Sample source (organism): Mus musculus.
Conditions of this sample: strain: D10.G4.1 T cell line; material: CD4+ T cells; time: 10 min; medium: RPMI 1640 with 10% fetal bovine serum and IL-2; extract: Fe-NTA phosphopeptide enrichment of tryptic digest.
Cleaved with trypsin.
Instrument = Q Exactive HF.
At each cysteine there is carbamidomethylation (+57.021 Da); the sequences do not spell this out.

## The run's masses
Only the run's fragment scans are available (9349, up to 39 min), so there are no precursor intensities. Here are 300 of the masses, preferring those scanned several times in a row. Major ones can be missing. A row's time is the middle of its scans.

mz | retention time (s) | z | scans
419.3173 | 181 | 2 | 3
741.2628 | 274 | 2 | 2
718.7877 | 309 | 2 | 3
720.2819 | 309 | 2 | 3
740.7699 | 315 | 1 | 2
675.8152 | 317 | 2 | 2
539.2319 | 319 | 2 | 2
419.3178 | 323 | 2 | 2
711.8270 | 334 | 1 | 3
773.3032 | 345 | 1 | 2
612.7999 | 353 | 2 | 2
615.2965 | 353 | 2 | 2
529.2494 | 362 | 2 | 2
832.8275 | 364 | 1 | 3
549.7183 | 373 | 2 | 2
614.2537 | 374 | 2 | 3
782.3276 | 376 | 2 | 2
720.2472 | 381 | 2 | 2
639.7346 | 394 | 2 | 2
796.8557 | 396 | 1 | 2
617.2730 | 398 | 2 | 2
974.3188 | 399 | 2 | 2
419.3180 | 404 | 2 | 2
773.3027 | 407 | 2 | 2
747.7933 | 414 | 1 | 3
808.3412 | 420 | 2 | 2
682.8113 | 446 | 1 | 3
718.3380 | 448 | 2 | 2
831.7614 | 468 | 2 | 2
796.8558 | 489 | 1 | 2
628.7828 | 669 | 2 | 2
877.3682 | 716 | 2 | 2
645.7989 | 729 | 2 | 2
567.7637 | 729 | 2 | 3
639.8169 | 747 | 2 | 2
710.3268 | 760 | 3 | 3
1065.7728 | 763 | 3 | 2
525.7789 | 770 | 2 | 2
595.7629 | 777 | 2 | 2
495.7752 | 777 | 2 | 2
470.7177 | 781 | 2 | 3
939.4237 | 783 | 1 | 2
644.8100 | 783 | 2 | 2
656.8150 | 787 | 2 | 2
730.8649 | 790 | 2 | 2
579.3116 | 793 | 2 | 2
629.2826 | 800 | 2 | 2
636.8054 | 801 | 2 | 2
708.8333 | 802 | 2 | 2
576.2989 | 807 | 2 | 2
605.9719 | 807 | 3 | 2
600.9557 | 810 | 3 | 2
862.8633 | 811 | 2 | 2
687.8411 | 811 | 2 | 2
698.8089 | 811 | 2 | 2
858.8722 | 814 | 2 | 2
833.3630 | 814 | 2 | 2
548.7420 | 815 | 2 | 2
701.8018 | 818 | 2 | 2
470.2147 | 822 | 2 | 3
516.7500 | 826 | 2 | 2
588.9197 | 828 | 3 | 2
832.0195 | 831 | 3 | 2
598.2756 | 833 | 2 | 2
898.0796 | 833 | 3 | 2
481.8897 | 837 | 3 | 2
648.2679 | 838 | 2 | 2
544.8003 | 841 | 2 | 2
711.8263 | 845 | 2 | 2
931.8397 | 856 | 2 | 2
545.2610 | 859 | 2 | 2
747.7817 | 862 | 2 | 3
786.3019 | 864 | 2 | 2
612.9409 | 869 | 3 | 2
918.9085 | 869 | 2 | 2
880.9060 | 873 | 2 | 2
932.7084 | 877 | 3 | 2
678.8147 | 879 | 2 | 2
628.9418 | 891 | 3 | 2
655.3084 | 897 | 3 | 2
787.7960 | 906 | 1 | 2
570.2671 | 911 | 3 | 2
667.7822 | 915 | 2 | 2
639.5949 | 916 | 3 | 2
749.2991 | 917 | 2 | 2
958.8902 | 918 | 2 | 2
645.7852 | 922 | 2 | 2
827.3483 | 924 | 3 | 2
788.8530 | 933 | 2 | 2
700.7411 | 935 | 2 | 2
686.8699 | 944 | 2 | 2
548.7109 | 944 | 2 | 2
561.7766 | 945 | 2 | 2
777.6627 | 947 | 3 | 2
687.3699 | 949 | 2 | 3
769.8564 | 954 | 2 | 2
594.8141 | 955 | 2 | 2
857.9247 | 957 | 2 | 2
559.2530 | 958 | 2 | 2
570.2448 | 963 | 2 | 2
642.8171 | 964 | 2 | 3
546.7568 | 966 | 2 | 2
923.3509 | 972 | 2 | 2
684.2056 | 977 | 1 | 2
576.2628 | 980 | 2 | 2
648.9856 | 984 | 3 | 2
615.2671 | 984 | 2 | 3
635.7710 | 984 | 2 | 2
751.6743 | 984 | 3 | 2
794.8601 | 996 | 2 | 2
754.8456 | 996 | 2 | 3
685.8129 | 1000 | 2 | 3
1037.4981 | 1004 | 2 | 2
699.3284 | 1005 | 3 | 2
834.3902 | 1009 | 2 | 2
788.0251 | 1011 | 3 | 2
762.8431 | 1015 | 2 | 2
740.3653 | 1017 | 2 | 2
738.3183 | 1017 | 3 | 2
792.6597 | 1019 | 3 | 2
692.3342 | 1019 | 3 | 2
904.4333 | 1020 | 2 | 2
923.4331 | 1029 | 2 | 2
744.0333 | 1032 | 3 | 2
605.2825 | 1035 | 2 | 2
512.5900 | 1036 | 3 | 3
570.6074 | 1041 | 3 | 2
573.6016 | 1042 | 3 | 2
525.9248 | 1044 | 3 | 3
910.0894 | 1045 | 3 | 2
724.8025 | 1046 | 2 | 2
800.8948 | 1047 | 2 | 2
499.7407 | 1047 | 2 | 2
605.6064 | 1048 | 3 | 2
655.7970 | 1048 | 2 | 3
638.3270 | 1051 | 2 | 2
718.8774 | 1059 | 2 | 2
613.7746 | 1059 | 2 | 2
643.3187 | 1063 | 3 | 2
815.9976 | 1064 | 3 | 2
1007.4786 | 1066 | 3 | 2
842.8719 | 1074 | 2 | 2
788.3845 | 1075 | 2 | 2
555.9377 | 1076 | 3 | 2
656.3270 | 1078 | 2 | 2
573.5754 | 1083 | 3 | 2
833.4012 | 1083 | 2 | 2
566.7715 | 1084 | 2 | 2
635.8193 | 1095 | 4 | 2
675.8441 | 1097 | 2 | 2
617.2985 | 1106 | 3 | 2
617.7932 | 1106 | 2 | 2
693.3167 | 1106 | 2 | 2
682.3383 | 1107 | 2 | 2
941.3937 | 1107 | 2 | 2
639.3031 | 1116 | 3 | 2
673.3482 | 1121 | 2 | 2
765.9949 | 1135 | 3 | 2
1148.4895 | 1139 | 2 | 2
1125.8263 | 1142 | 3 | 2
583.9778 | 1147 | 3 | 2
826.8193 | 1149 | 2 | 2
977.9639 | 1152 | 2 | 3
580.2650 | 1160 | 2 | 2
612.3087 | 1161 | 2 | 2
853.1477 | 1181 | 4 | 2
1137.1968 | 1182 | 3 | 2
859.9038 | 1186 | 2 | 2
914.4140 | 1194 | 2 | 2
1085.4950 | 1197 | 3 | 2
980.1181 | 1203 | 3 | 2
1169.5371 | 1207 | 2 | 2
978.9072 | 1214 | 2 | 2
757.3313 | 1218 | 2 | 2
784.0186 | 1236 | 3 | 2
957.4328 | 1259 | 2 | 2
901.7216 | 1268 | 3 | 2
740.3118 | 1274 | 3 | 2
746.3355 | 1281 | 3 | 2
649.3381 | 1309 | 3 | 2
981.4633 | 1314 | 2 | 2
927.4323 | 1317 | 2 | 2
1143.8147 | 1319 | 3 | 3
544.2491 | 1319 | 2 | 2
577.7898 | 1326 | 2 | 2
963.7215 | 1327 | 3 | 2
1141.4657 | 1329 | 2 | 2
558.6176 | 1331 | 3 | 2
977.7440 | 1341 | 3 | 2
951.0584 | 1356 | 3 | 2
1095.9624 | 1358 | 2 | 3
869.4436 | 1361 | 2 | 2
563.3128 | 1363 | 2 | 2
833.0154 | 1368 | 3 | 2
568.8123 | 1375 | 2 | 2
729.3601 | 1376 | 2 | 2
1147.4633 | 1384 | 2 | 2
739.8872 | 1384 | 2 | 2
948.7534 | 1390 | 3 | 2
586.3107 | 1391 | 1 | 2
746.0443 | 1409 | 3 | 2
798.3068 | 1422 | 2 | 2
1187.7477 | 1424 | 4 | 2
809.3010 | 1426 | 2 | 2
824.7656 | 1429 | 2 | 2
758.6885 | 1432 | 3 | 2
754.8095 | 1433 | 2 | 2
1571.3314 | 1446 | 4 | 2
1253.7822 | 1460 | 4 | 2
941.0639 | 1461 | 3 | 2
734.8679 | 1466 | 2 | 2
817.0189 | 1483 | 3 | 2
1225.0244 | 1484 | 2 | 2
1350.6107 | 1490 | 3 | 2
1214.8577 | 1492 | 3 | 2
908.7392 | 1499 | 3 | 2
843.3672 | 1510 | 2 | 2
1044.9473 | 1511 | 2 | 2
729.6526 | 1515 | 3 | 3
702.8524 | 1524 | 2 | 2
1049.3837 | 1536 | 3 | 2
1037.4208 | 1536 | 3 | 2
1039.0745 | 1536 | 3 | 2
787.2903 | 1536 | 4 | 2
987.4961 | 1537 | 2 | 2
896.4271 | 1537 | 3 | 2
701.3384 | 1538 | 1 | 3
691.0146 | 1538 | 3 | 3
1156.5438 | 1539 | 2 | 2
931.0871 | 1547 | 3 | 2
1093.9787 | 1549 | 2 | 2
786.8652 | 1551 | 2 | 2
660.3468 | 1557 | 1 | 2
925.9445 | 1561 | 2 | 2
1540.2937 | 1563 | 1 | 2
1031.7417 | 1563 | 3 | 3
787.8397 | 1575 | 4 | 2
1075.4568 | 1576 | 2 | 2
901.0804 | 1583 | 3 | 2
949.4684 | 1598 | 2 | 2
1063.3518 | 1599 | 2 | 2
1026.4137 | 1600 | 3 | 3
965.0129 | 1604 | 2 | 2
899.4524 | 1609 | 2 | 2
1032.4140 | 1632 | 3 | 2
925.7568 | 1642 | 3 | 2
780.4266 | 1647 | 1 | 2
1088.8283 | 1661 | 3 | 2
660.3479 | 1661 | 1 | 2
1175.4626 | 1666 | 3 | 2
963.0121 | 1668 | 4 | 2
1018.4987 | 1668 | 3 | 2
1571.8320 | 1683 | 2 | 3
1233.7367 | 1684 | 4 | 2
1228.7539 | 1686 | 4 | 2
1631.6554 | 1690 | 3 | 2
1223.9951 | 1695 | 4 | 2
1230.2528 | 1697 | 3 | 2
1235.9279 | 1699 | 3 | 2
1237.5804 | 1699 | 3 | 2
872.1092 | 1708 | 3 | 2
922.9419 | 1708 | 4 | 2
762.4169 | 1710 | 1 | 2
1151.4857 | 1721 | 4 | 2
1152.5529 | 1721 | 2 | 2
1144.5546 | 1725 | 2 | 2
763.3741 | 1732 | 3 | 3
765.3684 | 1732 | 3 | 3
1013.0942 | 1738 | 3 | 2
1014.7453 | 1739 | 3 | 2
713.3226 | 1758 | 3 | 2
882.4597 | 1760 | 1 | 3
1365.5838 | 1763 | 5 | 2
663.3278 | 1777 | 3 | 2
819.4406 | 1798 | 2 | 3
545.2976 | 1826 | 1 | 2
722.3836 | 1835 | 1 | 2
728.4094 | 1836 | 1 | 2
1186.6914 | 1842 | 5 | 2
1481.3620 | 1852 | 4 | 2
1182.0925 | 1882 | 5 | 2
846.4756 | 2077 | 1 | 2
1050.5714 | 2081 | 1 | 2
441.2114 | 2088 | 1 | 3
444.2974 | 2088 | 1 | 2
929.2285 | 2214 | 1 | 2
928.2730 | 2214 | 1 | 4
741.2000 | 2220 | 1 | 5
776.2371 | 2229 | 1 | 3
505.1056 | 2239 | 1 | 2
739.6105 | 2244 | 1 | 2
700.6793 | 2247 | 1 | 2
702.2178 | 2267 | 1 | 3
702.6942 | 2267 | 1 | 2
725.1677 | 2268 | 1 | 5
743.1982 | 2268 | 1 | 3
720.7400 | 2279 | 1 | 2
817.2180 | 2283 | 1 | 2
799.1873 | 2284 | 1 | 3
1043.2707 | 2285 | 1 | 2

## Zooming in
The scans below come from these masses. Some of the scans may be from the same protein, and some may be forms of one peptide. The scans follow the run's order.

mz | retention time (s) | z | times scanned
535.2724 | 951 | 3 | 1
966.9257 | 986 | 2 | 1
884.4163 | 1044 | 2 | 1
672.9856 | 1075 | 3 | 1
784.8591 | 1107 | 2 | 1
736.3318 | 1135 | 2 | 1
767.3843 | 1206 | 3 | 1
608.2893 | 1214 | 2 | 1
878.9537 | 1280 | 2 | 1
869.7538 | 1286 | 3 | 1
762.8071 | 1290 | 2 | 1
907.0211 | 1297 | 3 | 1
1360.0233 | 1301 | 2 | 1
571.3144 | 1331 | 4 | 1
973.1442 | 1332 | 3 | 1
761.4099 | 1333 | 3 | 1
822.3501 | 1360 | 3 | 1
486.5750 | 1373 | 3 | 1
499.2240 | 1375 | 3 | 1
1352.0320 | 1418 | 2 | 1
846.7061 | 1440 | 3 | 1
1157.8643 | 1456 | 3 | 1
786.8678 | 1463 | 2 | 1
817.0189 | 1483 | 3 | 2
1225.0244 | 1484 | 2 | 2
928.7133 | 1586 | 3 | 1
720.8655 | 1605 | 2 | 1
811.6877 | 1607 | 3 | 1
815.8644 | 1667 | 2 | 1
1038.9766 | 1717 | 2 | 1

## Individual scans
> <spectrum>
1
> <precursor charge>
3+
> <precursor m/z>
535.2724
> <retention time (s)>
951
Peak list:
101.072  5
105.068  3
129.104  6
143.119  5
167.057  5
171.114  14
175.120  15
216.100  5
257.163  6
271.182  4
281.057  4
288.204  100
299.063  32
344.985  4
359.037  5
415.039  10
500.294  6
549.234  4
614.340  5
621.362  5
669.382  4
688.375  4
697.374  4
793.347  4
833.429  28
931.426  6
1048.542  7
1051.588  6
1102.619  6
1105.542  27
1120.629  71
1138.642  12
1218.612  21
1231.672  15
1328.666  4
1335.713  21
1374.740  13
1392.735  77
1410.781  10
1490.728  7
Explained peaks: 175.12 -> y1 +R; 288.20 -> y2 +L; 500.29 -> y4 +PD; 1218.61 -> y10; 1490.73 -> y13 +GSQ; 171.11 -> b2 +LG; 271.18 -> y2-NH3; 1120.63 -> y10-H3PO4; 1328.67 -> y11-H2O; 1335.71 -> y12-H3PO4; 1392.74 -> y13-H3PO4; 143.12 -> a2; 216.10 -> int SQ; 101.07 -> imm Q
Shortlist:
1) LGSQPIRAS(ph)NPDLR, probability 85%
2) LGS(ph)QPIRASNPDLR, probability 5%
Protein: Traf2 and NCK-interacting protein kinase (Tnik, P83510)

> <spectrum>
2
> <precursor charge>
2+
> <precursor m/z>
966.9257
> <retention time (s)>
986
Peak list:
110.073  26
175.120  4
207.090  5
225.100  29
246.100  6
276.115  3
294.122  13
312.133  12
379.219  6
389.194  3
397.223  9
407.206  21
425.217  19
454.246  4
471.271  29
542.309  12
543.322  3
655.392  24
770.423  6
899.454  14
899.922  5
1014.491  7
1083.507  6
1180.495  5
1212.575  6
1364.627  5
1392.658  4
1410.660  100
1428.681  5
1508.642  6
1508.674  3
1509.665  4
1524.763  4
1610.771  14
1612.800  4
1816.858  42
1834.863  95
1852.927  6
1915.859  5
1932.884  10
Explained peaks: 175.12 -> y1 +R; 471.27 -> y4 +PAQ; 542.31 -> y5 +A; 655.39 -> y6 +I; 770.42 -> y7 +D; 1014.49 -> y9 +DE; 1508.64 -> y13; 225.10 -> b2 +HS; 312.13 -> b3 +S; 425.22 -> b4 +L; 454.25 -> y4-NH3; 1083.51 -> y10-H3PO4; 1410.66 -> y13-H3PO4; 1610.77 -> y15-H3PO4; 207.09 -> b2-H2O; 294.12 -> b3-H2O; 407.21 -> b4-H2O; 1180.50 -> b11-H3PO4; 397.22 -> a4; 110.07 -> imm H
Shortlist:
1) HSSLPTES(ph)DEDIAPAQR, probability 95%
Protein: AP-3 complex subunit delta-1 (Ap3d1, O54774)

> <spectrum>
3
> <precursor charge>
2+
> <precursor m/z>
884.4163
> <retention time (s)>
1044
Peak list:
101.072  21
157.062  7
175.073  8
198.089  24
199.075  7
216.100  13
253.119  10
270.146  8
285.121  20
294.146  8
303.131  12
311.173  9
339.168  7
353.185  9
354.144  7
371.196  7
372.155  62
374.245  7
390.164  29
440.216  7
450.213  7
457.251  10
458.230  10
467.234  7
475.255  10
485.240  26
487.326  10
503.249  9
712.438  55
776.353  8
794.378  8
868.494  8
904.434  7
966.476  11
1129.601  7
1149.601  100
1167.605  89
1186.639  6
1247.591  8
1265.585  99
Explained peaks: 374.25 -> y3 +QVK; 487.33 -> y4 +L; 712.44 -> y6 +PQ; 966.48 -> y8 +SS(ph); 1265.59 -> y11 +PSD; 175.07 -> b2 +SS; 303.13 -> b3 +Q; 390.16 -> b4 +S; 503.25 -> b5 +L; 868.49 -> y8-H3PO4; 1167.61 -> y11-H3PO4; 157.06 -> b2-H2O; 285.12 -> b3-H2O; 372.16 -> b4-H2O; 485.24 -> b5-H2O; 475.26 -> a5; 198.09 -> int SQ-H2O; 216.10 -> int SQ; 101.07 -> imm Q
Shortlist:
1) SSQSLPSDSS(ph)PQLQVK, probability 75%
2) SSQSLPSDS(ph)SPQLQVK, probability 25%
Protein: Synaptojanin-1 (Synj1, D3Z656)

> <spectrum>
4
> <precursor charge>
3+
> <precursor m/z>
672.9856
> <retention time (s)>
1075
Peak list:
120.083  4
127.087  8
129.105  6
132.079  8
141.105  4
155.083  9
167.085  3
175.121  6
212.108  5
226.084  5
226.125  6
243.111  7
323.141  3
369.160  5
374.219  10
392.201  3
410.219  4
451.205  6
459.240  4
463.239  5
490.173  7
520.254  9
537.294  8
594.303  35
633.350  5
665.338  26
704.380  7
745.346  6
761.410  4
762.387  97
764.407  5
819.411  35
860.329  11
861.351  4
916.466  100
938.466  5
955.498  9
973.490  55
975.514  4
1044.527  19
Explained peaks: 175.12 -> y1 +R; 374.22 -> y4 +GAA; 594.30 -> y6 +GY; 665.34 -> y7 +A; 762.39 -> y8 +P; 819.41 -> y9 +G; 916.47 -> y10 +P; 973.49 -> y11 +G; 1044.53 -> y12 +A; 243.11 -> b2 +NQ; 860.33 -> b8; 520.25 -> y5-NH3; 226.08 -> b2-NH3; 323.14 -> b3-NH3; 127.09 -> int GP-CO; 155.08 -> int GP; 490.17 -> int QPS(ph)P
Shortlist:
1) NQPS(ph)PQAGLAGPGPAGYGAAR, probability 99%
Protein: Synaptojanin-1 (Synj1, D3Z656)

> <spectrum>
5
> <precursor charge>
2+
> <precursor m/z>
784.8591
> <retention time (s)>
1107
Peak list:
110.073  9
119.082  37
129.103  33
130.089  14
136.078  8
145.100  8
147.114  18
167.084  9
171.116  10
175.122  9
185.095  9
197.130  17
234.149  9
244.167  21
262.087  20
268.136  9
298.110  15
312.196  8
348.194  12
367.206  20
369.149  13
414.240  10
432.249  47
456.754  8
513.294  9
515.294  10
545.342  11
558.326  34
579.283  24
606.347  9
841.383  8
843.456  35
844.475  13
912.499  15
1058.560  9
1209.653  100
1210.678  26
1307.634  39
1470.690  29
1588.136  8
Explained peaks: 147.11 -> y1 +K; 348.19 -> y3 +SN; 558.33 -> y5 +PL; 843.46 -> y8 +PTS; 1307.63 -> y12; 262.09 -> b2 +TC; 129.10 -> y1-H2O; 130.09 -> y1-NH3; 912.50 -> y9-H3PO4; 456.75 -> y9-H3PO4^2; 513.29 -> y10-H3PO4^2; 1209.65 -> y12-H3PO4
Shortlist:
1) TCPSLS(ph)PTSPLSNK, probability 85%
Protein: E3 SUMO-protein ligase PIAS1 (Pias1, O88907)

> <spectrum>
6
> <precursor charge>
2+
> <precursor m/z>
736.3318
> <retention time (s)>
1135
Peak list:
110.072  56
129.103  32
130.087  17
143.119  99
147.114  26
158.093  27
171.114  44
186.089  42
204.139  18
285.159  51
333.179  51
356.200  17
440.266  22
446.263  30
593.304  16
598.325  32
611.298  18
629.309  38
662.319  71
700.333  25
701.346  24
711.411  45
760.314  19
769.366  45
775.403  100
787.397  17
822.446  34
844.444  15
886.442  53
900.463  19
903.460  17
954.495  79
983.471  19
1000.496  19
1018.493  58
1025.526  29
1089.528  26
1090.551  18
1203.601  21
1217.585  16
Explained peaks: 147.11 -> y1 +K; 333.18 -> y3 +GE; 446.26 -> y4 +L; 593.30 -> y5 +M(ox); 171.11 -> b2 +GL; 285.16 -> b3 +N; 356.20 -> b4 +A; 129.10 -> y1-H2O; 130.09 -> y1-NH3; 662.32 -> y6-H3PO4; 775.40 -> y7-H3PO4; 903.46 -> y8-H3PO4; 1018.49 -> y9-H3PO4; 1089.53 -> y10-H3PO4; 143.12 -> a2; 158.09 -> int NA-CO; 186.09 -> int NA
Shortlist:
1) GLNADQLS(ph)M(ox)LGEK, probability 99%
Protein: Signal transducer and activator of transcription 1 (Stat1, P42225)

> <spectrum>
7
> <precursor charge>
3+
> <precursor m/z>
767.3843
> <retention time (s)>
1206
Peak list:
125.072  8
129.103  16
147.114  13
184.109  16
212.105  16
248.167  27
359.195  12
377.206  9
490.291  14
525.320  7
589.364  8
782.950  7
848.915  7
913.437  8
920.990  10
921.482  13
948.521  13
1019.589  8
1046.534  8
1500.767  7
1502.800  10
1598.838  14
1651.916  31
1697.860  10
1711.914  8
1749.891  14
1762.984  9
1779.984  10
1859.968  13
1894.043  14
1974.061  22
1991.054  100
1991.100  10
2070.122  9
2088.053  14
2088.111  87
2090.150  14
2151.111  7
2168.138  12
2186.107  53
Explained peaks: 147.11 -> y1 +K; 377.21 -> y3 +ET; 490.29 -> y4 +I; 589.36 -> y5 +V; 1749.89 -> y15; 2186.11 -> y19; 212.11 -> b2 +NP; 129.10 -> y1-H2O; 359.20 -> y3-H2O; 782.95 -> y14-H3PO4^2; 1651.92 -> y15-H3PO4; 1779.98 -> y16-H3PO4; 2088.11 -> y19-H3PO4; 184.11 -> a2
Shortlist:
1) NPPNQSSNERPPS(ph)LLVIETK, probability 55%
2) NPPNQSS(ph)NERPPSLLVIETK, probability 35%
Protein: U2 snRNP-associated SURP motif-containing protein (U2surp, Q6NV83)

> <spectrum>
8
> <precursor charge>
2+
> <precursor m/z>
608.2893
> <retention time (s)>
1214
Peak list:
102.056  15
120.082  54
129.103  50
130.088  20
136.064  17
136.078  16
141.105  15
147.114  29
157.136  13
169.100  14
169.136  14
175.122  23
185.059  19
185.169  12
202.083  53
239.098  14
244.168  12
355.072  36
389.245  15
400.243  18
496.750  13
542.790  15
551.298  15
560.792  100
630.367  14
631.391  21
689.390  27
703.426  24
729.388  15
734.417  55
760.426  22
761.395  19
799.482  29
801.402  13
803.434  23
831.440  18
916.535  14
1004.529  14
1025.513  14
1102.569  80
Explained peaks: 147.11 -> y1 +K; 389.25 -> y3 +LE; 734.42 -> y6 +PFT; 202.08 -> b2 +SN; 129.10 -> y1-H2O; 130.09 -> y1-NH3; 803.43 -> y7-H3PO4; 185.06 -> b2-NH3; 102.06 -> imm E; 120.08 -> imm F
Shortlist:
1) SNIS(ph)PFTLEK, probability 99%
Protein: PR domain zinc finger protein 1 (Prdm1, Q60636)

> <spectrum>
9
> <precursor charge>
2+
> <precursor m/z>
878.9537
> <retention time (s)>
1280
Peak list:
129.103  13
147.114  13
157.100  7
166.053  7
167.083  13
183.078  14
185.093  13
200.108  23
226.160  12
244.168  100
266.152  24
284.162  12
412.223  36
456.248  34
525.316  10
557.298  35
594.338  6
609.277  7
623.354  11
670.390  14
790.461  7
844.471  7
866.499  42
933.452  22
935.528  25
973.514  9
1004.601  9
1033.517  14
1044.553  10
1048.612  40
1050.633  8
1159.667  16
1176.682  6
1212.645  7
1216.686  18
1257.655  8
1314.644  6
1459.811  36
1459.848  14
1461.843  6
Explained peaks: 147.11 -> y1 +K; 244.17 -> y2 +P; 456.25 -> y4 +PD; 557.30 -> y5 +T; 670.39 -> y6 +L; 866.50 -> y8 +PV; 1033.52 -> y9 +S(ph); 200.11 -> b2 +AQ; 129.10 -> y1-H2O; 935.53 -> y9-H3PO4; 1048.61 -> y10-H3PO4; 1176.68 -> y11-H3PO4; 1459.81 -> y14-H3PO4; 183.08 -> b2-NH3; 157.10 -> int PS-CO; 167.08 -> int PS-H2O; 185.09 -> int PS; 266.15 -> int PSV-H2O; 284.16 -> int PSV; 412.22 -> int QPSV
Shortlist:
1) AQPSVQIS(ph)PVLTPDPK, probability 99%
Protein: Synaptojanin-1 (Synj1, D3Z656)

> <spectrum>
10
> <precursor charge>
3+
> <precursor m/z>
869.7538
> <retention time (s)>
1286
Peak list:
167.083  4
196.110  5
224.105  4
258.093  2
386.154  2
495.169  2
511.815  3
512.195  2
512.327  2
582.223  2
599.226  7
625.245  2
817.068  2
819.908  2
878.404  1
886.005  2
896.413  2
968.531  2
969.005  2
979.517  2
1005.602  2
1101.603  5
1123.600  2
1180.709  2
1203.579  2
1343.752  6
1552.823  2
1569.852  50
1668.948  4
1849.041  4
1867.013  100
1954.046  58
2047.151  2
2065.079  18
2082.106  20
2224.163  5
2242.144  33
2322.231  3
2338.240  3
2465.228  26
Explained peaks: 511.82 -> y9^2; 1343.75 -> y12 +YSA; 1569.85 -> y14 +PE; 1867.01 -> y17 +PTV; 1005.60 -> y9-NH3; 1552.82 -> y14-NH3; 968.53 -> y18-H3PO4^2; 258.09 -> int PC
Shortlist:
1) TSPCQS(ph)PTVPEYSAPSLPIRPSR, probability 30%
2) TS(ph)PCQSPTVPEYSAPSLPIRPSR, probability 25%
Protein: Synaptojanin-1 (Synj1, D3Z656), if the peptide is right

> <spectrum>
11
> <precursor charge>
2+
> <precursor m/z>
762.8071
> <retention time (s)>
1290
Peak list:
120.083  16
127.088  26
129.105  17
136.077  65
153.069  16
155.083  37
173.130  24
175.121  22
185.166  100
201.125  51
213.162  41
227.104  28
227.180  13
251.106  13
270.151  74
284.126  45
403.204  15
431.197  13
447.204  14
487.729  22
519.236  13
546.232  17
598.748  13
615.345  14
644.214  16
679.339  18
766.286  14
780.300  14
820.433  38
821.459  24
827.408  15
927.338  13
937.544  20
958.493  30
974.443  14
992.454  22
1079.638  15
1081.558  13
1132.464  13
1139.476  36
Explained peaks: 213.16 -> b2 +IV; 992.45 -> b9; 1139.48 -> b10 +M(ox); 201.13 -> y2-H3PO4; 827.41 -> b8-H2O; 974.44 -> b9-H2O; 185.17 -> a2; 284.13 -> int GPE; 120.08 -> imm F
Shortlist:
1) IVGPEFDSM(ox)M(ox)ST(ph)V, probability 70%
2) IVGPEFDSM(ox)M(ox)S(ph)TV, probability 15%
Protein: Signal transducer and activator of transcription 1 (Stat1, P42225)

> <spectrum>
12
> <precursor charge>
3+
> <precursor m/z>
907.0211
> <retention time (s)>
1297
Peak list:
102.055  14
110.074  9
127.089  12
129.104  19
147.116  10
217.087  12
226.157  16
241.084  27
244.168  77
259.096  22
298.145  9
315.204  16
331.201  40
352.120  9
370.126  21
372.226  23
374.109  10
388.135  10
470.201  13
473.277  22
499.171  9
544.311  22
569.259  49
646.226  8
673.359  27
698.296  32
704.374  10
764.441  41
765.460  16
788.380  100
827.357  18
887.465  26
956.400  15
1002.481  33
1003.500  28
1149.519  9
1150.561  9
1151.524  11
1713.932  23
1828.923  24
Explained peaks: 147.12 -> y1 +K; 244.17 -> y2 +P; 315.20 -> y3 +A; 372.23 -> y4 +G; 473.28 -> y5 +T; 544.31 -> y6 +A; 673.36 -> y7 +E; 788.38 -> y8 +D; 887.47 -> y9 +V; 1002.48 -> y10 +D; 1149.52 -> y11 +M(ox); 129.10 -> y1-H2O; 226.16 -> y2-H2O; 470.20 -> b5-H3PO4; 569.26 -> b6-H3PO4; 698.30 -> b7-H3PO4; 827.36 -> b8-H3PO4; 956.40 -> b9-H3PO4; 241.08 -> int EE-H2O; 259.10 -> int EE; 370.13 -> int EEE-H2O; 388.14 -> int EEE; 102.06 -> imm E
Shortlist:
1) GDLS(ph)DVEEEEEEEM(ox)DVDEATGAPK, probability 99%
Protein: Paired amphipathic helix protein Sin3a (Sin3a, Q60520)

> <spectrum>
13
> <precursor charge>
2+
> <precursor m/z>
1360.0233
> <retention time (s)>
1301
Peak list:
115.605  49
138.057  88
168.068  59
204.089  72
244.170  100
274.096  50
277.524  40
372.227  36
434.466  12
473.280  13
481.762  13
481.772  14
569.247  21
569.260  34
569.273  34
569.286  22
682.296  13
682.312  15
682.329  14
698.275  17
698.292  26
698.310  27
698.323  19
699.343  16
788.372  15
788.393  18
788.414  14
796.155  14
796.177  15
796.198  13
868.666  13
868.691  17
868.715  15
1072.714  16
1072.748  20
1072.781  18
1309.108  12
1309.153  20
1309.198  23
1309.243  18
Same neutral mass as scan 12, at another charge and at about the same time. Shared peaks include that scan's y2, y4, y5 and y8.
Explained peaks: 244.17 -> y2 +PK; 372.23 -> y4 +GA; 473.28 -> y5 +T; 788.37 -> y8 +DEA; 569.26 -> b6-H3PO4; 698.29 -> b7-H3PO4
Shortlist:
1) GDLS(ph)DVEEEEEEEM(ox)DVDEATGAPK, probability 80%
2) GDLSDVEEEEEEEM(ox)DVDEAT(ph)GAPK, probability 10%
Protein: Paired amphipathic helix protein Sin3a (Sin3a, Q60520)

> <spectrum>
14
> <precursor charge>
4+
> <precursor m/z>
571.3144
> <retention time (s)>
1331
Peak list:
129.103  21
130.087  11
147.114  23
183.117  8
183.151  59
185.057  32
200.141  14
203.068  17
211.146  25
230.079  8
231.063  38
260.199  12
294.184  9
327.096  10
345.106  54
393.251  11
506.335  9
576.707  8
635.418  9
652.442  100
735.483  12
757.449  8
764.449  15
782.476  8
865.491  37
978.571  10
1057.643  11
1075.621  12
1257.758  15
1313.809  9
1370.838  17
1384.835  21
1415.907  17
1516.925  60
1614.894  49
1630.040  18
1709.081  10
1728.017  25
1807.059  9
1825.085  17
Explained peaks: 147.11 -> y1 +K; 260.20 -> y2 +I; 652.44 -> y6; 231.06 -> b2 +DD; 345.11 -> b3 +N; 129.10 -> y1-H2O; 130.09 -> y1-NH3; 635.42 -> y6-NH3; 735.48 -> y7-H3PO4; 1516.93 -> y14-H3PO4; 327.10 -> b3-H2O; 203.07 -> a2; 183.15 -> int LP-CO; 211.15 -> int LP; 230.08 -> int DN; 294.18 -> int PPV; 393.25 -> int PPVV; 506.34 -> int PPVVI
Shortlist:
1) DDNLPLTEAVRPKT(ph)PPVVIK, probability 80%
2) DDNLPLT(ph)EAVRPKTPPVVIK, probability 10%
Protein: Synapse-associated protein 1 (Syap1, Q9D5V6)

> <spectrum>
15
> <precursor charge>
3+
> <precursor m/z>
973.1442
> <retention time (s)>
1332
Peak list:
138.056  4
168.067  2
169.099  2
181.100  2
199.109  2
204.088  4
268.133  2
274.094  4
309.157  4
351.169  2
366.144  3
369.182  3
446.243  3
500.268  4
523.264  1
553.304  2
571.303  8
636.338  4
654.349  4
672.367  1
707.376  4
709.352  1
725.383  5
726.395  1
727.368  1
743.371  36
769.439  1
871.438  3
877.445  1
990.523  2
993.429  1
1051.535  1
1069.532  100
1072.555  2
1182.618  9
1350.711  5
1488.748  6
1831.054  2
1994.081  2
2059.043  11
Explained peaks: 446.24 -> y4; 743.37 -> y7 +PAE; 871.44 -> y8 +Q; 1069.53 -> y10 +PT; 1182.62 -> y11 +L; 1350.71 -> y13 +PA; 672.37 -> b7; 1051.54 -> y10-H2O; 990.52 -> y20-H3PO4^2; 654.35 -> b7-H2O; 725.38 -> b8-H2O; 169.10 -> int AP; 181.10 -> int PT-H2O; 199.11 -> int PT
Shortlist:
1) TAPTSTIAPGVVM(ox)ASS(ph)PALPTQPAEEAAR, probability 65%
2) TAPTSTIAPGVVM(ox)AS(ph)SPALPTQPAEEAAR, probability 15%
Protein: Cyclic AMP-responsive element-binding protein 1 (Creb1, Q01147)

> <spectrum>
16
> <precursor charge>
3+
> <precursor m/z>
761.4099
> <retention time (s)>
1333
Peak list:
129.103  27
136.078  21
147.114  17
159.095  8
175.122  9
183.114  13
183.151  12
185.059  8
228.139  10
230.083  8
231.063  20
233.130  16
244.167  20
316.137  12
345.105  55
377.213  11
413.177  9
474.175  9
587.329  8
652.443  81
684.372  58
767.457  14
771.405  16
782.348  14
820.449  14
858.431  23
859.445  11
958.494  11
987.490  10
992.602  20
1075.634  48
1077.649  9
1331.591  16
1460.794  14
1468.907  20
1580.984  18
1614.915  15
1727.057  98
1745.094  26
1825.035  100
Explained peaks: 147.11 -> y1 +K; 652.44 -> y6; 1614.92 -> y14; 1825.04 -> y16 +PL; 231.06 -> b2 +DD; 345.11 -> b3 +N; 129.10 -> y1-H2O; 1727.06 -> y16-H3PO4
Shortlist:
1) DDNLPLTEAVRPKT(ph)PPVVIK, probability 80%
2) DDNLPLT(ph)EAVRPKTPPVVIK, probability 10%
Protein: Synapse-associated protein 1 (Syap1, Q9D5V6)

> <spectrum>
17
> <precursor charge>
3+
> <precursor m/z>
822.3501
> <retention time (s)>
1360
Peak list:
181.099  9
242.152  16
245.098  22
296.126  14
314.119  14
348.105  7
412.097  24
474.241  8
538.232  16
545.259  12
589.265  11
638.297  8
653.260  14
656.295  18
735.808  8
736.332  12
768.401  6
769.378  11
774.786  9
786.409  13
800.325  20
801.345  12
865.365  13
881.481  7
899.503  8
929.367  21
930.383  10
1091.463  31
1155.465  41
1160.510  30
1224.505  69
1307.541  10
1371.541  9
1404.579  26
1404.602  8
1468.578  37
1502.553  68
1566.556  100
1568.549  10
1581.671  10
Explained peaks: 538.23 -> y4; 653.26 -> y5 +D; 800.33 -> y6 +F; 929.37 -> y7 +E; 1155.47 -> y9 +PE; 1566.56 -> y12 +PM(ox)S(ph); 242.15 -> b2 +LQ; 786.41 -> b7; 589.27 -> y5-CH4SO; 736.33 -> y6-CH4SO; 1091.46 -> y9-CH4SO; 1224.51 -> y10-H3PO4; 1371.54 -> y11-H3PO4; 1468.58 -> y12-H3PO4; 1502.55 -> y12-CH4SO; 774.79 -> y12-H2O^2; 1581.67 -> y13-H3PO4; 656.30 -> b6-NH3; 768.40 -> b7-H2O; 769.38 -> b7-NH3; 881.48 -> b8-H2O; 245.10 -> int PM(ox); 412.10 -> int PM(ox)S(ph)
Shortlist:
1) LQTTDNLLPM(ox)S(ph)PEEFDEM(ox)SR, probability 99%
Protein: Signal transducer and activator of transcription 1 (Stat1, P42225)

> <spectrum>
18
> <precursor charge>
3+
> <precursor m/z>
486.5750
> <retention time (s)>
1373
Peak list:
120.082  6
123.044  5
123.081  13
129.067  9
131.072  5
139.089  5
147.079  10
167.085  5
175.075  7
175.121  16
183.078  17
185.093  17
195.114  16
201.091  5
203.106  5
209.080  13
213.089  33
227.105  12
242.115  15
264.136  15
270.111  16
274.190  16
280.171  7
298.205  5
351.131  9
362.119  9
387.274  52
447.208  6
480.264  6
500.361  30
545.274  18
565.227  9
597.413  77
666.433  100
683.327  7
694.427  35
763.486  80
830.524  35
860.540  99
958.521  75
Explained peaks: 175.12 -> y1 +R; 274.19 -> y2 +V; 387.27 -> y3 +L; 500.36 -> y4 +L; 597.41 -> y5 +P; 958.52 -> y8 +PPS(ph); 201.09 -> b2 +(ac)-AS; 666.43 -> y6-H3PO4; 763.49 -> y7-H3PO4; 860.54 -> y8-H3PO4; 183.08 -> b2-H2O; 270.11 -> b3-H2O; 167.09 -> int SP-H2O; 185.09 -> int SP; 195.11 -> int PP; 213.09 -> int PD
Shortlist:
1) (ac)-ASSPDPPS(ph)PLLVR, probability 99%
Protein: E3 ubiquitin-protein ligase DTX3L (Dtx3l, Q3UIR3)

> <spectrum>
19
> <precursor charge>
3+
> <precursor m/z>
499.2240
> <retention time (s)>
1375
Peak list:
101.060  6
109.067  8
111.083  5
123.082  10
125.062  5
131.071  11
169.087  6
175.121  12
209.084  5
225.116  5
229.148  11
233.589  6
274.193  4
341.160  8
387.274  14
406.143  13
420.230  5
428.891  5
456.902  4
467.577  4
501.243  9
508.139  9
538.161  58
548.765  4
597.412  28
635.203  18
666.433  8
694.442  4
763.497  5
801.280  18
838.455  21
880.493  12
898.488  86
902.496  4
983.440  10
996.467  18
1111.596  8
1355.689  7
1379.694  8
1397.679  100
Compared with scan 18, the neutral mass is about 37.95 Da heavier. The peaks in common include that scan's y1, y2, y3 and y5.
Explained peaks: 175.12 -> y1 +R; 274.19 -> y2 +V; 387.27 -> y3 +L; 597.41 -> y5 +PL; 538.16 -> b5; 635.20 -> b6 +P; 666.43 -> y6-H3PO4; 763.50 -> y7-H3PO4; 801.28 -> b8-H3PO4
Shortlist:
1) ASS(ph)PDPPS(ph)PLLVR, probability 65%
2) AS(ph)SPDPPS(ph)PLLVR, probability 20%
Protein: E3 ubiquitin-protein ligase DTX3L (Dtx3l, Q3UIR3)

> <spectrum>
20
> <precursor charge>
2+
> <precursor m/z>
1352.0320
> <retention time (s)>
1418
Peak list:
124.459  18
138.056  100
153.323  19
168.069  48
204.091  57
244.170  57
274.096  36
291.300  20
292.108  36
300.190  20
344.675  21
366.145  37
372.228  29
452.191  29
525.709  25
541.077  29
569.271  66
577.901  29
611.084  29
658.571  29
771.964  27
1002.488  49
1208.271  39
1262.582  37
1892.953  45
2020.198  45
Explained peaks: 244.17 -> y2 +PK; 372.23 -> y4 +GA
Shortlist:
1) GDLSDVEEEEEEEMDVDEAT(ph)GAPK, probability 50%
2) GDLS(ph)DVEEEEEEEMDVDEATGAPK, probability 5%
Protein: Paired amphipathic helix protein Sin3a (Sin3a, Q60520), if the peptide is right

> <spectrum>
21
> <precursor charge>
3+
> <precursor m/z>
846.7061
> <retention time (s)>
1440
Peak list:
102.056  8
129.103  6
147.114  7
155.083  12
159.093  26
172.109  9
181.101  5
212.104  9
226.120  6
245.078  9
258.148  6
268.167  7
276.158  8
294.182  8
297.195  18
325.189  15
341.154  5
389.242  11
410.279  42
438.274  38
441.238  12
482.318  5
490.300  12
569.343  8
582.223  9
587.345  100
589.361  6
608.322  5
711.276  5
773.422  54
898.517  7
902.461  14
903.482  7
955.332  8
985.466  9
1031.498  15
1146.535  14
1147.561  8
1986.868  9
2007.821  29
Explained peaks: 147.11 -> y1 +K; 276.16 -> y2 +E; 389.24 -> y3 +I; 2007.82 -> y15; 129.10 -> y1-H2O; 258.15 -> y2-H2O; 102.06 -> imm E
Shortlist:
1) KMAISNHCFQS(ph)S(ph)LQQQTIEK, probability 10%
2) KMAISNHCFQSS(ph)LQQQT(ph)IEK, probability 10%
3) KMAIS(ph)NHCFQSS(ph)LQQQTIEK, probability 5%
4) KMAIS(ph)NHCFQS(ph)SLQQQTIEK, probability 5%
Protein: Predicted gene, 19965 (Gm19965, J3QNY8), if the peptide is right

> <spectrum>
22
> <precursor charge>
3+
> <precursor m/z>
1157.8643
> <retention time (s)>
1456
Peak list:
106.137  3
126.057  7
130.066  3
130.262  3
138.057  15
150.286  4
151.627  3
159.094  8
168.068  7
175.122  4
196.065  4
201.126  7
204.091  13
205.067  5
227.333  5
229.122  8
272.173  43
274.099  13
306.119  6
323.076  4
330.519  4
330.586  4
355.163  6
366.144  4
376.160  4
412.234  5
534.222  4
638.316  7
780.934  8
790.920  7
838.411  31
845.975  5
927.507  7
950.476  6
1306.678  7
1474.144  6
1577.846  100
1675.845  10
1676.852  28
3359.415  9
Explained peaks: 175.12 -> y1 +R; 272.17 -> y2 +P; 638.32 -> y5 +KAS(ph); 1675.85 -> y14; 838.41 -> y14^2; 229.12 -> b2 +VE; 376.16 -> b3 +M(ox); 534.22 -> b5 +GT; 412.23 -> y4-H3PO4; 1577.85 -> y14-H3PO4; 845.98 -> y15-H3PO4^2; 201.13 -> a2; 205.07 -> int M(ox)G; 306.12 -> int M(ox)GT; 355.16 -> int PQE; 159.09 -> imm W
Shortlist:
1) VEM(ox)GTSSQNDVDMSWIPQETLNQINKAS(ph)PR, probability 90%
Protein: Translocon-associated protein subunit alpha (Ssr1, Q9CY50)

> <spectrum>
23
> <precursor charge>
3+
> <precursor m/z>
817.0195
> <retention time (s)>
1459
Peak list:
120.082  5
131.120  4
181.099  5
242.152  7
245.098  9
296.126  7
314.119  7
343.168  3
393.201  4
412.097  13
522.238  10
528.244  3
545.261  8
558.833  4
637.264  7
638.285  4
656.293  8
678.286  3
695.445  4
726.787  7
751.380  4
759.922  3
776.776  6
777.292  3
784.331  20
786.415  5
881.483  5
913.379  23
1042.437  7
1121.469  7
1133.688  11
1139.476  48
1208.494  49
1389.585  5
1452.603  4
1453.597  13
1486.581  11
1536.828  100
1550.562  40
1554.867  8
Against scan 17, the neutral mass is about 15.99 Da lighter. The peaks in common include scan 17's b2. Shifted by that mass: that scan's y4 to 522.24, y5 to 637.26, y6 to 784.33, y7 to 913.38, y9 to 1139.48.
Explained peaks: 522.24 -> y4; 637.26 -> y5 +D; 784.33 -> y6 +F; 913.38 -> y7 +E; 1139.48 -> y9 +PE; 1550.56 -> y12 +PM(ox)S(ph); 242.15 -> b2 +LQ; 1121.47 -> y9-H2O; 1208.49 -> y10-H3PO4; 656.29 -> b6-NH3; 881.48 -> b8-H2O; 245.10 -> int PM(ox); 412.10 -> int PM(ox)S(ph); 120.08 -> imm F
Shortlist:
1) LQTTDNLLPM(ox)S(ph)PEEFDEMSR, probability 90%
Protein: Signal transducer and activator of transcription 1 (Stat1, P42225)

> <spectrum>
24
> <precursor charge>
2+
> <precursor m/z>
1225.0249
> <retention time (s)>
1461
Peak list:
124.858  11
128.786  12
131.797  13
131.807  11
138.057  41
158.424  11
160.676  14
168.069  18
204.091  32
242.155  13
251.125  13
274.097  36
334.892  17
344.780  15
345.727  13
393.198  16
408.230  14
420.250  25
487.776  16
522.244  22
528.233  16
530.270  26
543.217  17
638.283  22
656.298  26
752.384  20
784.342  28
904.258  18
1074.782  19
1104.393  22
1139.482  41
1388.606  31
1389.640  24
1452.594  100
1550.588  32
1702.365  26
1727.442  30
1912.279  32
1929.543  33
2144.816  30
Same neutral mass as scan 23, in a different charge state and at about the same time. Shared peaks include that scan's y4, y6 and y9.
Explained peaks: 393.20 -> y3 +MSR; 522.24 -> y4 +E; 784.34 -> y6 +FD; 1139.48 -> y9 +PEE; 1452.59 -> y12-H3PO4; 656.30 -> b6-NH3
Shortlist:
1) LQTTDNLLPM(ox)S(ph)PEEFDEMSR, probability 90%
Protein: Signal transducer and activator of transcription 1 (Stat1, P42225)

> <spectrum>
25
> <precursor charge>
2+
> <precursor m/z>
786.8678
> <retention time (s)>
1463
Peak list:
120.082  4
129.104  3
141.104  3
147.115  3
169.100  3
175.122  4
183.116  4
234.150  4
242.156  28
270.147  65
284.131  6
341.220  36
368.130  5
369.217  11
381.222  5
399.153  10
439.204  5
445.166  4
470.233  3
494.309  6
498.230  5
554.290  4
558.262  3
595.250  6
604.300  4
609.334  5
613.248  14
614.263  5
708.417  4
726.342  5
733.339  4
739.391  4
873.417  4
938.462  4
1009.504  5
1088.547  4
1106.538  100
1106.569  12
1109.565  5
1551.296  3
Explained peaks: 147.12 -> y1 +K; 234.15 -> y2 +S; 381.22 -> y3 +F; 494.31 -> y4 +I; 609.33 -> y5 +D; 938.46 -> y8 +DDV; 1009.50 -> y9 +A; 368.13 -> b3 +SS(ph)L; 129.10 -> y1-H2O; 1088.55 -> y10-H2O; 270.15 -> b3-H3PO4; 369.22 -> b4-H3PO4; 141.10 -> int PA-CO; 169.10 -> int PA; 284.13 -> int PAD; 445.17 -> int DDVD; 498.23 -> int PADDV; 120.08 -> imm F
Shortlist:
1) SS(ph)LVPADDVDIFSK, probability 55%
2) S(ph)SLVPADDVDIFSK, probability 35%
Protein: AP2 associated kinase 1 (Aak1, A0A571BEI2)

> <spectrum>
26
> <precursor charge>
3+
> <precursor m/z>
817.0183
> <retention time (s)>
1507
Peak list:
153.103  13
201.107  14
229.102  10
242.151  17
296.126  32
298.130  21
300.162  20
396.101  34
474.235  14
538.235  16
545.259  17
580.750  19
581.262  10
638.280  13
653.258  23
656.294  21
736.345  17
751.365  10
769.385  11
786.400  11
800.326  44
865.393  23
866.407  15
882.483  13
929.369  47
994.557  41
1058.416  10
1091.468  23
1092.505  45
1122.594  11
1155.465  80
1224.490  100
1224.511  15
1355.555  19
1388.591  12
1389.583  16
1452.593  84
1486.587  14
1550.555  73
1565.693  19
Compared with scan 17, the neutral mass is about 16.00 Da lighter. Shared peaks include that scan's b2, b7, y4, y5, y6, y7 and y9. Moved by the same mass: that scan's y12 to 1550.56.
Explained peaks: 538.24 -> y4; 653.26 -> y5 +D; 800.33 -> y6 +F; 929.37 -> y7 +E; 1058.42 -> y8 +E; 1155.47 -> y9 +P; 1550.56 -> y12 +PMS(ph); 242.15 -> b2 +LQ; 786.40 -> b7; 474.24 -> y4-CH4SO; 1091.47 -> y9-CH4SO; 1224.49 -> y10-H3PO4; 1452.59 -> y12-H3PO4; 656.29 -> b6-NH3; 201.11 -> int PM-CO; 229.10 -> int PM; 396.10 -> int PMS(ph)
Shortlist:
1) LQTTDNLLPMS(ph)PEEFDEM(ox)SR, probability 99%
Protein: Signal transducer and activator of transcription 1 (Stat1, P42225)

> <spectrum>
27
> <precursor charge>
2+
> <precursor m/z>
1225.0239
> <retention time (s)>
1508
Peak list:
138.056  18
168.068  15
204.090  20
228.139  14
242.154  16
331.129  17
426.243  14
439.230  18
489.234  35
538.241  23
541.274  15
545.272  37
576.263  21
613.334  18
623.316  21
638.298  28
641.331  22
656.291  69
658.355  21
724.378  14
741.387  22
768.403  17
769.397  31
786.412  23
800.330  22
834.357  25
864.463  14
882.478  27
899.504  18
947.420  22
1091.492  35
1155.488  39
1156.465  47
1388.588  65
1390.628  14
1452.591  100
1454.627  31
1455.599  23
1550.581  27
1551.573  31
Same neutral mass as scan 26, in a different charge state and at about the same time. The peaks in common include that scan's b2, b7, y6 and y12.
Explained peaks: 800.33 -> y6; 1550.58 -> y12; 242.15 -> b2 +LQ; 786.41 -> b7; 1452.59 -> y12-H3PO4; 426.24 -> b4-H2O; 656.29 -> b6-NH3; 768.40 -> b7-H2O; 1551.57 -> y12+i
Shortlist:
1) LQTTDNLLPMS(ph)PEEFDEM(ox)SR, probability 55%
2) LQTTDNLLPMSPEEFDEM(ox)S(ph)R, probability 5%
Protein: Signal transducer and activator of transcription 1 (Stat1, P42225), if the peptide is right

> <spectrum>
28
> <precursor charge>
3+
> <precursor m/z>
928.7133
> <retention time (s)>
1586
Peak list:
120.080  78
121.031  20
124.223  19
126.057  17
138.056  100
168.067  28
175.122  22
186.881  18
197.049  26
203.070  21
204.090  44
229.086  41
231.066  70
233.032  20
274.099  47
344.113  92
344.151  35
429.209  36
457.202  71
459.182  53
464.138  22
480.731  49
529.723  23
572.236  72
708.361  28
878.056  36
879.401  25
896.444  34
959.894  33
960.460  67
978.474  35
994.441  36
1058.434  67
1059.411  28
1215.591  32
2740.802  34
Explained peaks: 1058.43 -> y8; 229.09 -> b2 +(ac)-AD; 344.11 -> b3 +D; 457.20 -> b4 +L; 480.73 -> y8-H3PO4^2; 959.89 -> y18-H2O^2; 120.08 -> imm F
Shortlist:
1) (ac)-ADDLDFETGDAGASATFPM(ox)QCS(ph)ALR, probability 60%
Protein: Eukaryotic translation initiation factor 5A-1 (Eif5a, P63242), if the peptide is right

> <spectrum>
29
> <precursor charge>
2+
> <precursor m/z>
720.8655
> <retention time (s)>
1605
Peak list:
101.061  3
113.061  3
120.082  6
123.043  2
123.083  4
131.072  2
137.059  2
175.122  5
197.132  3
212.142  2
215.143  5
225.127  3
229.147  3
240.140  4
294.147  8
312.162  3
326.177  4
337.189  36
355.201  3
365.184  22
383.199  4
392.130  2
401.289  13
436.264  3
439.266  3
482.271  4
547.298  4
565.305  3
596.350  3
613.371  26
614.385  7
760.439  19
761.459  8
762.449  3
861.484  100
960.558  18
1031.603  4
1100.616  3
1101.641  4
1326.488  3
Explained peaks: 175.12 -> y1 +R; 401.29 -> y3 +II; 613.37 -> y5 +PD; 760.44 -> y6 +F; 861.48 -> y7 +T; 960.56 -> y8 +V; 1031.60 -> y9 +A; 596.35 -> y5-NH3; 1100.62 -> y10-H3PO4; 225.13 -> b2-H2O; 312.16 -> b3-H3PO4; 392.13 -> b3-H2O; 383.20 -> b4-H3PO4; 482.27 -> b5-H3PO4; 215.14 -> a2; 120.08 -> imm F
Shortlist:
1) ELS(ph)AVTFPDIIR, probability 99%
Protein: Signal transducer and activator of transcription 1 (Stat1, P42225)

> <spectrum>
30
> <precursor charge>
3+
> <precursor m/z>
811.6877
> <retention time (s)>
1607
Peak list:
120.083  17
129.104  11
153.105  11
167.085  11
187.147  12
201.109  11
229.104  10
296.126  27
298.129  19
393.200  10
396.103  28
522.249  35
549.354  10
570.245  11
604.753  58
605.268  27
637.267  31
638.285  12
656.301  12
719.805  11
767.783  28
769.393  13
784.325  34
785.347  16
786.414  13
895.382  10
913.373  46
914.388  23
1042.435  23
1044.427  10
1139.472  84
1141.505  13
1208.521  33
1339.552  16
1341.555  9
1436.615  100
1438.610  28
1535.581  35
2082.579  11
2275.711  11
Relative to scan 26, the neutral mass is about 15.99 Da lighter. The peaks in common include scan 26's b7. Moved by the same mass: scan 26's y5 to 637.27, y6 to 784.33, y7 to 913.37, y8 to 1042.44, y9 to 1139.47.
Explained peaks: 393.20 -> y3 +MSR; 637.27 -> y5 +DE; 784.33 -> y6 +F; 913.37 -> y7 +E; 1042.44 -> y8 +E; 1139.47 -> y9 +P; 570.25 -> y9^2; 767.78 -> y12^2 +PMS(ph); 786.41 -> b7; 895.38 -> y7-H2O; 1208.52 -> y10-H3PO4; 604.75 -> y10-H3PO4^2; 1339.55 -> y11-H3PO4; 1436.62 -> y12-H3PO4; 656.30 -> b6-NH3; 769.39 -> b7-NH3; 201.11 -> int PM-CO; 229.10 -> int PM; 396.10 -> int PMS(ph); 120.08 -> imm F
Shortlist:
1) LQTTDNLLPMS(ph)PEEFDEMSR, probability 90%
Protein: Signal transducer and activator of transcription 1 (Stat1, P42225)

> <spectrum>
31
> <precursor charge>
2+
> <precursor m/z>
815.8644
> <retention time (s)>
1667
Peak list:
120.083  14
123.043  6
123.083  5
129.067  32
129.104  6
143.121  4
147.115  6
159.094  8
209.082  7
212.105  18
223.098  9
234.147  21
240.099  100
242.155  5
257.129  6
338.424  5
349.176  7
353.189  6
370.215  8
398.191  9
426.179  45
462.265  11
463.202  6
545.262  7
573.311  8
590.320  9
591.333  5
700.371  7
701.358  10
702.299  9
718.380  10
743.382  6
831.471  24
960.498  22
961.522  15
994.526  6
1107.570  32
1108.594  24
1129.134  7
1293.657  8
Explained peaks: 147.12 -> y1 +K; 234.15 -> y2 +S; 349.18 -> y3 +D; 462.27 -> y4 +L; 590.32 -> y5 +Q; 718.38 -> y6 +Q; 831.47 -> y7 +L; 960.50 -> y8 +E; 1107.57 -> y9 +F; 1293.66 -> y10 +W; 129.10 -> y1-H2O; 700.37 -> y6-H2O; 701.36 -> y6-NH3; 240.10 -> b2-H3PO4; 426.18 -> b3-H3PO4; 702.30 -> b5-H3PO4; 257.13 -> int QQ; 370.22 -> int LQQ; 463.20 -> int WFE; 120.08 -> imm F; 159.09 -> imm W
Shortlist:
1) (ac)-S(ph)QWFELQQLDSK, probability 99%
Protein: Signal transducer and activator of transcription 1 (Stat1, P42225)

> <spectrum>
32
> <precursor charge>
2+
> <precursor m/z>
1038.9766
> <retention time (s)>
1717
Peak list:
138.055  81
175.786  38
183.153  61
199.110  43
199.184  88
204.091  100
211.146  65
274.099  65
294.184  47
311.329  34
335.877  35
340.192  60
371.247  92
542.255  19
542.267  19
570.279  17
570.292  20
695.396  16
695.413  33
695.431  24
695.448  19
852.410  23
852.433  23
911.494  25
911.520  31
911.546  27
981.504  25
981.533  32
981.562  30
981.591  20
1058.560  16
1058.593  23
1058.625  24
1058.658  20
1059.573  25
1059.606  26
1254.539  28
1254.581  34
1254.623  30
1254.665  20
Explained peaks: 211.15 -> b2 +LP; 340.19 -> b3 +E; 1254.58 -> b11; 1254.54 -> y11-NH3; 852.41 -> b16-H3PO4^2; 183.15 -> a2
Shortlist:
1) LPETVEHS(ph)APLPS(ph)PVSTR, probability 30%
2) LPETVEHS(ph)APLPSPVS(ph)TR, probability 25%
3) LPETVEHS(ph)APLPSPVST(ph)R, probability 5%
Protein: GON-4-like protein (Gon4l, Q9DB00), if the peptide is right

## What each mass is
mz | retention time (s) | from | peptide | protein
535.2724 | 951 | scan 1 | LGSQPIRAS(ph)NPDLR (site uncertain) | Tnik
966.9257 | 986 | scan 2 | HSSLPTES(ph)DEDIAPAQR | Ap3d1
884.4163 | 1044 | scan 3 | SSQSLPSDSS(ph)PQLQVK (site uncertain) | Synj1
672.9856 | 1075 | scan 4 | NQPS(ph)PQAGLAGPGPAGYGAAR | Synj1
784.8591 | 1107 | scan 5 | TCPSLS(ph)PTSPLSNK | Pias1
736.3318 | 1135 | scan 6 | GLNADQLS(ph)M(ox)LGEK | Stat1
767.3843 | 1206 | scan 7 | NPPNQSSNERPPS(ph)LLVIETK (site uncertain) | U2surp
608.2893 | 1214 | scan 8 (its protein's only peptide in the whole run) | SNIS(ph)PFTLEK | Prdm1 (rests on one peptide)
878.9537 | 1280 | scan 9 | AQPSVQIS(ph)PVLTPDPK | Synj1
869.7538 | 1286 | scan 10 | TSPCQS(ph)PTVPEYSAPSLPIRPSR (only a guess) | Synj1, if the peptide is right
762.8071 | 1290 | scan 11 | IVGPEFDSM(ox)M(ox)ST(ph)V (site uncertain) | Stat1
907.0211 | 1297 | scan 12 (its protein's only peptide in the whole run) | GDLS(ph)DVEEEEEEEM(ox)DVDEATGAPK | Sin3a (rests on one peptide)
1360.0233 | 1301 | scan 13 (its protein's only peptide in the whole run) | GDLS(ph)DVEEEEEEEM(ox)DVDEATGAPK (site uncertain) | Sin3a (rests on one peptide)
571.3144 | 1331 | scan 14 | DDNLPLTEAVRPKT(ph)PPVVIK (site uncertain) | Syap1
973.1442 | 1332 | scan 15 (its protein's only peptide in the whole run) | TAPTSTIAPGVVM(ox)ASS(ph)PALPTQPAEEAAR (site uncertain) | Creb1 (rests on one peptide)
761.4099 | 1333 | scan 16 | DDNLPLTEAVRPKT(ph)PPVVIK (site uncertain) | Syap1
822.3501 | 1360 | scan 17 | LQTTDNLLPM(ox)S(ph)PEEFDEM(ox)SR | Stat1
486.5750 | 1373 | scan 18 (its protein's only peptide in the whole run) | (ac)-ASSPDPPS(ph)PLLVR | Dtx3l (rests on one peptide)
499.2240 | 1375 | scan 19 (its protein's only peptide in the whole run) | ASS(ph)PDPPS(ph)PLLVR (site uncertain) | Dtx3l (rests on one peptide)
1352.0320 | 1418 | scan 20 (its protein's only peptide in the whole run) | GDLSDVEEEEEEEMDVDEAT(ph)GAPK (uncertain) | Sin3a, if the peptide is right (rests on one peptide)
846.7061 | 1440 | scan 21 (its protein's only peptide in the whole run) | KMAISNHCFQS(ph)S(ph)LQQQTIEK (only a guess) | Predicted gene, 19965 (J3QNY8), if the peptide is right (rests on one peptide)
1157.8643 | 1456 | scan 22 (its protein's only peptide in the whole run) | VEM(ox)GTSSQNDVDMSWIPQETLNQINKAS(ph)PR | Ssr1 (rests on one peptide)
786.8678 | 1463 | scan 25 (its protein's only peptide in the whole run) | SS(ph)LVPADDVDIFSK (site uncertain) | Aak1 (rests on one peptide)
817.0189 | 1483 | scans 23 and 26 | LQTTDNLLPMS(ph)PEEFDEM(ox)SR | Stat1
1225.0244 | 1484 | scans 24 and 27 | LQTTDNLLPM(ox)S(ph)PEEFDEMSR | Stat1
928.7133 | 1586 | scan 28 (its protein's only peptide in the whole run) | (ac)-ADDLDFETGDAGASATFPM(ox)QCS(ph)ALR (uncertain) | Eif5a, if the peptide is right (rests on one peptide)
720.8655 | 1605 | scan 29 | ELS(ph)AVTFPDIIR | Stat1
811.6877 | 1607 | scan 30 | LQTTDNLLPMS(ph)PEEFDEMSR | Stat1
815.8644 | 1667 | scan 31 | (ac)-S(ph)QWFELQQLDSK | Stat1
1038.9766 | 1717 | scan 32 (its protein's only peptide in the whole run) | LPETVEHS(ph)APLPS(ph)PVSTR (only a guess) | Gon4l, if the peptide is right (rests on one peptide)

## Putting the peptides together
- Scans 3, 4 and 9: 3 peptides of Synaptojanin-1 (Synj1, D3Z656). These scans cover residues 1212-1232, 1330-1345 and 1376-1391 of its 1607 residues. Scan 10 may belong here too.
- Scans 6, 11, 17, 23, 24, 26, 29, 30 and 31: 5 peptides of Signal transducer and activator of transcription 1 (Stat1, P42225). These scans cover residues 2-13, 513-525, 638-649 and 717-749 of its 749 residues. Scan 27 may belong here too.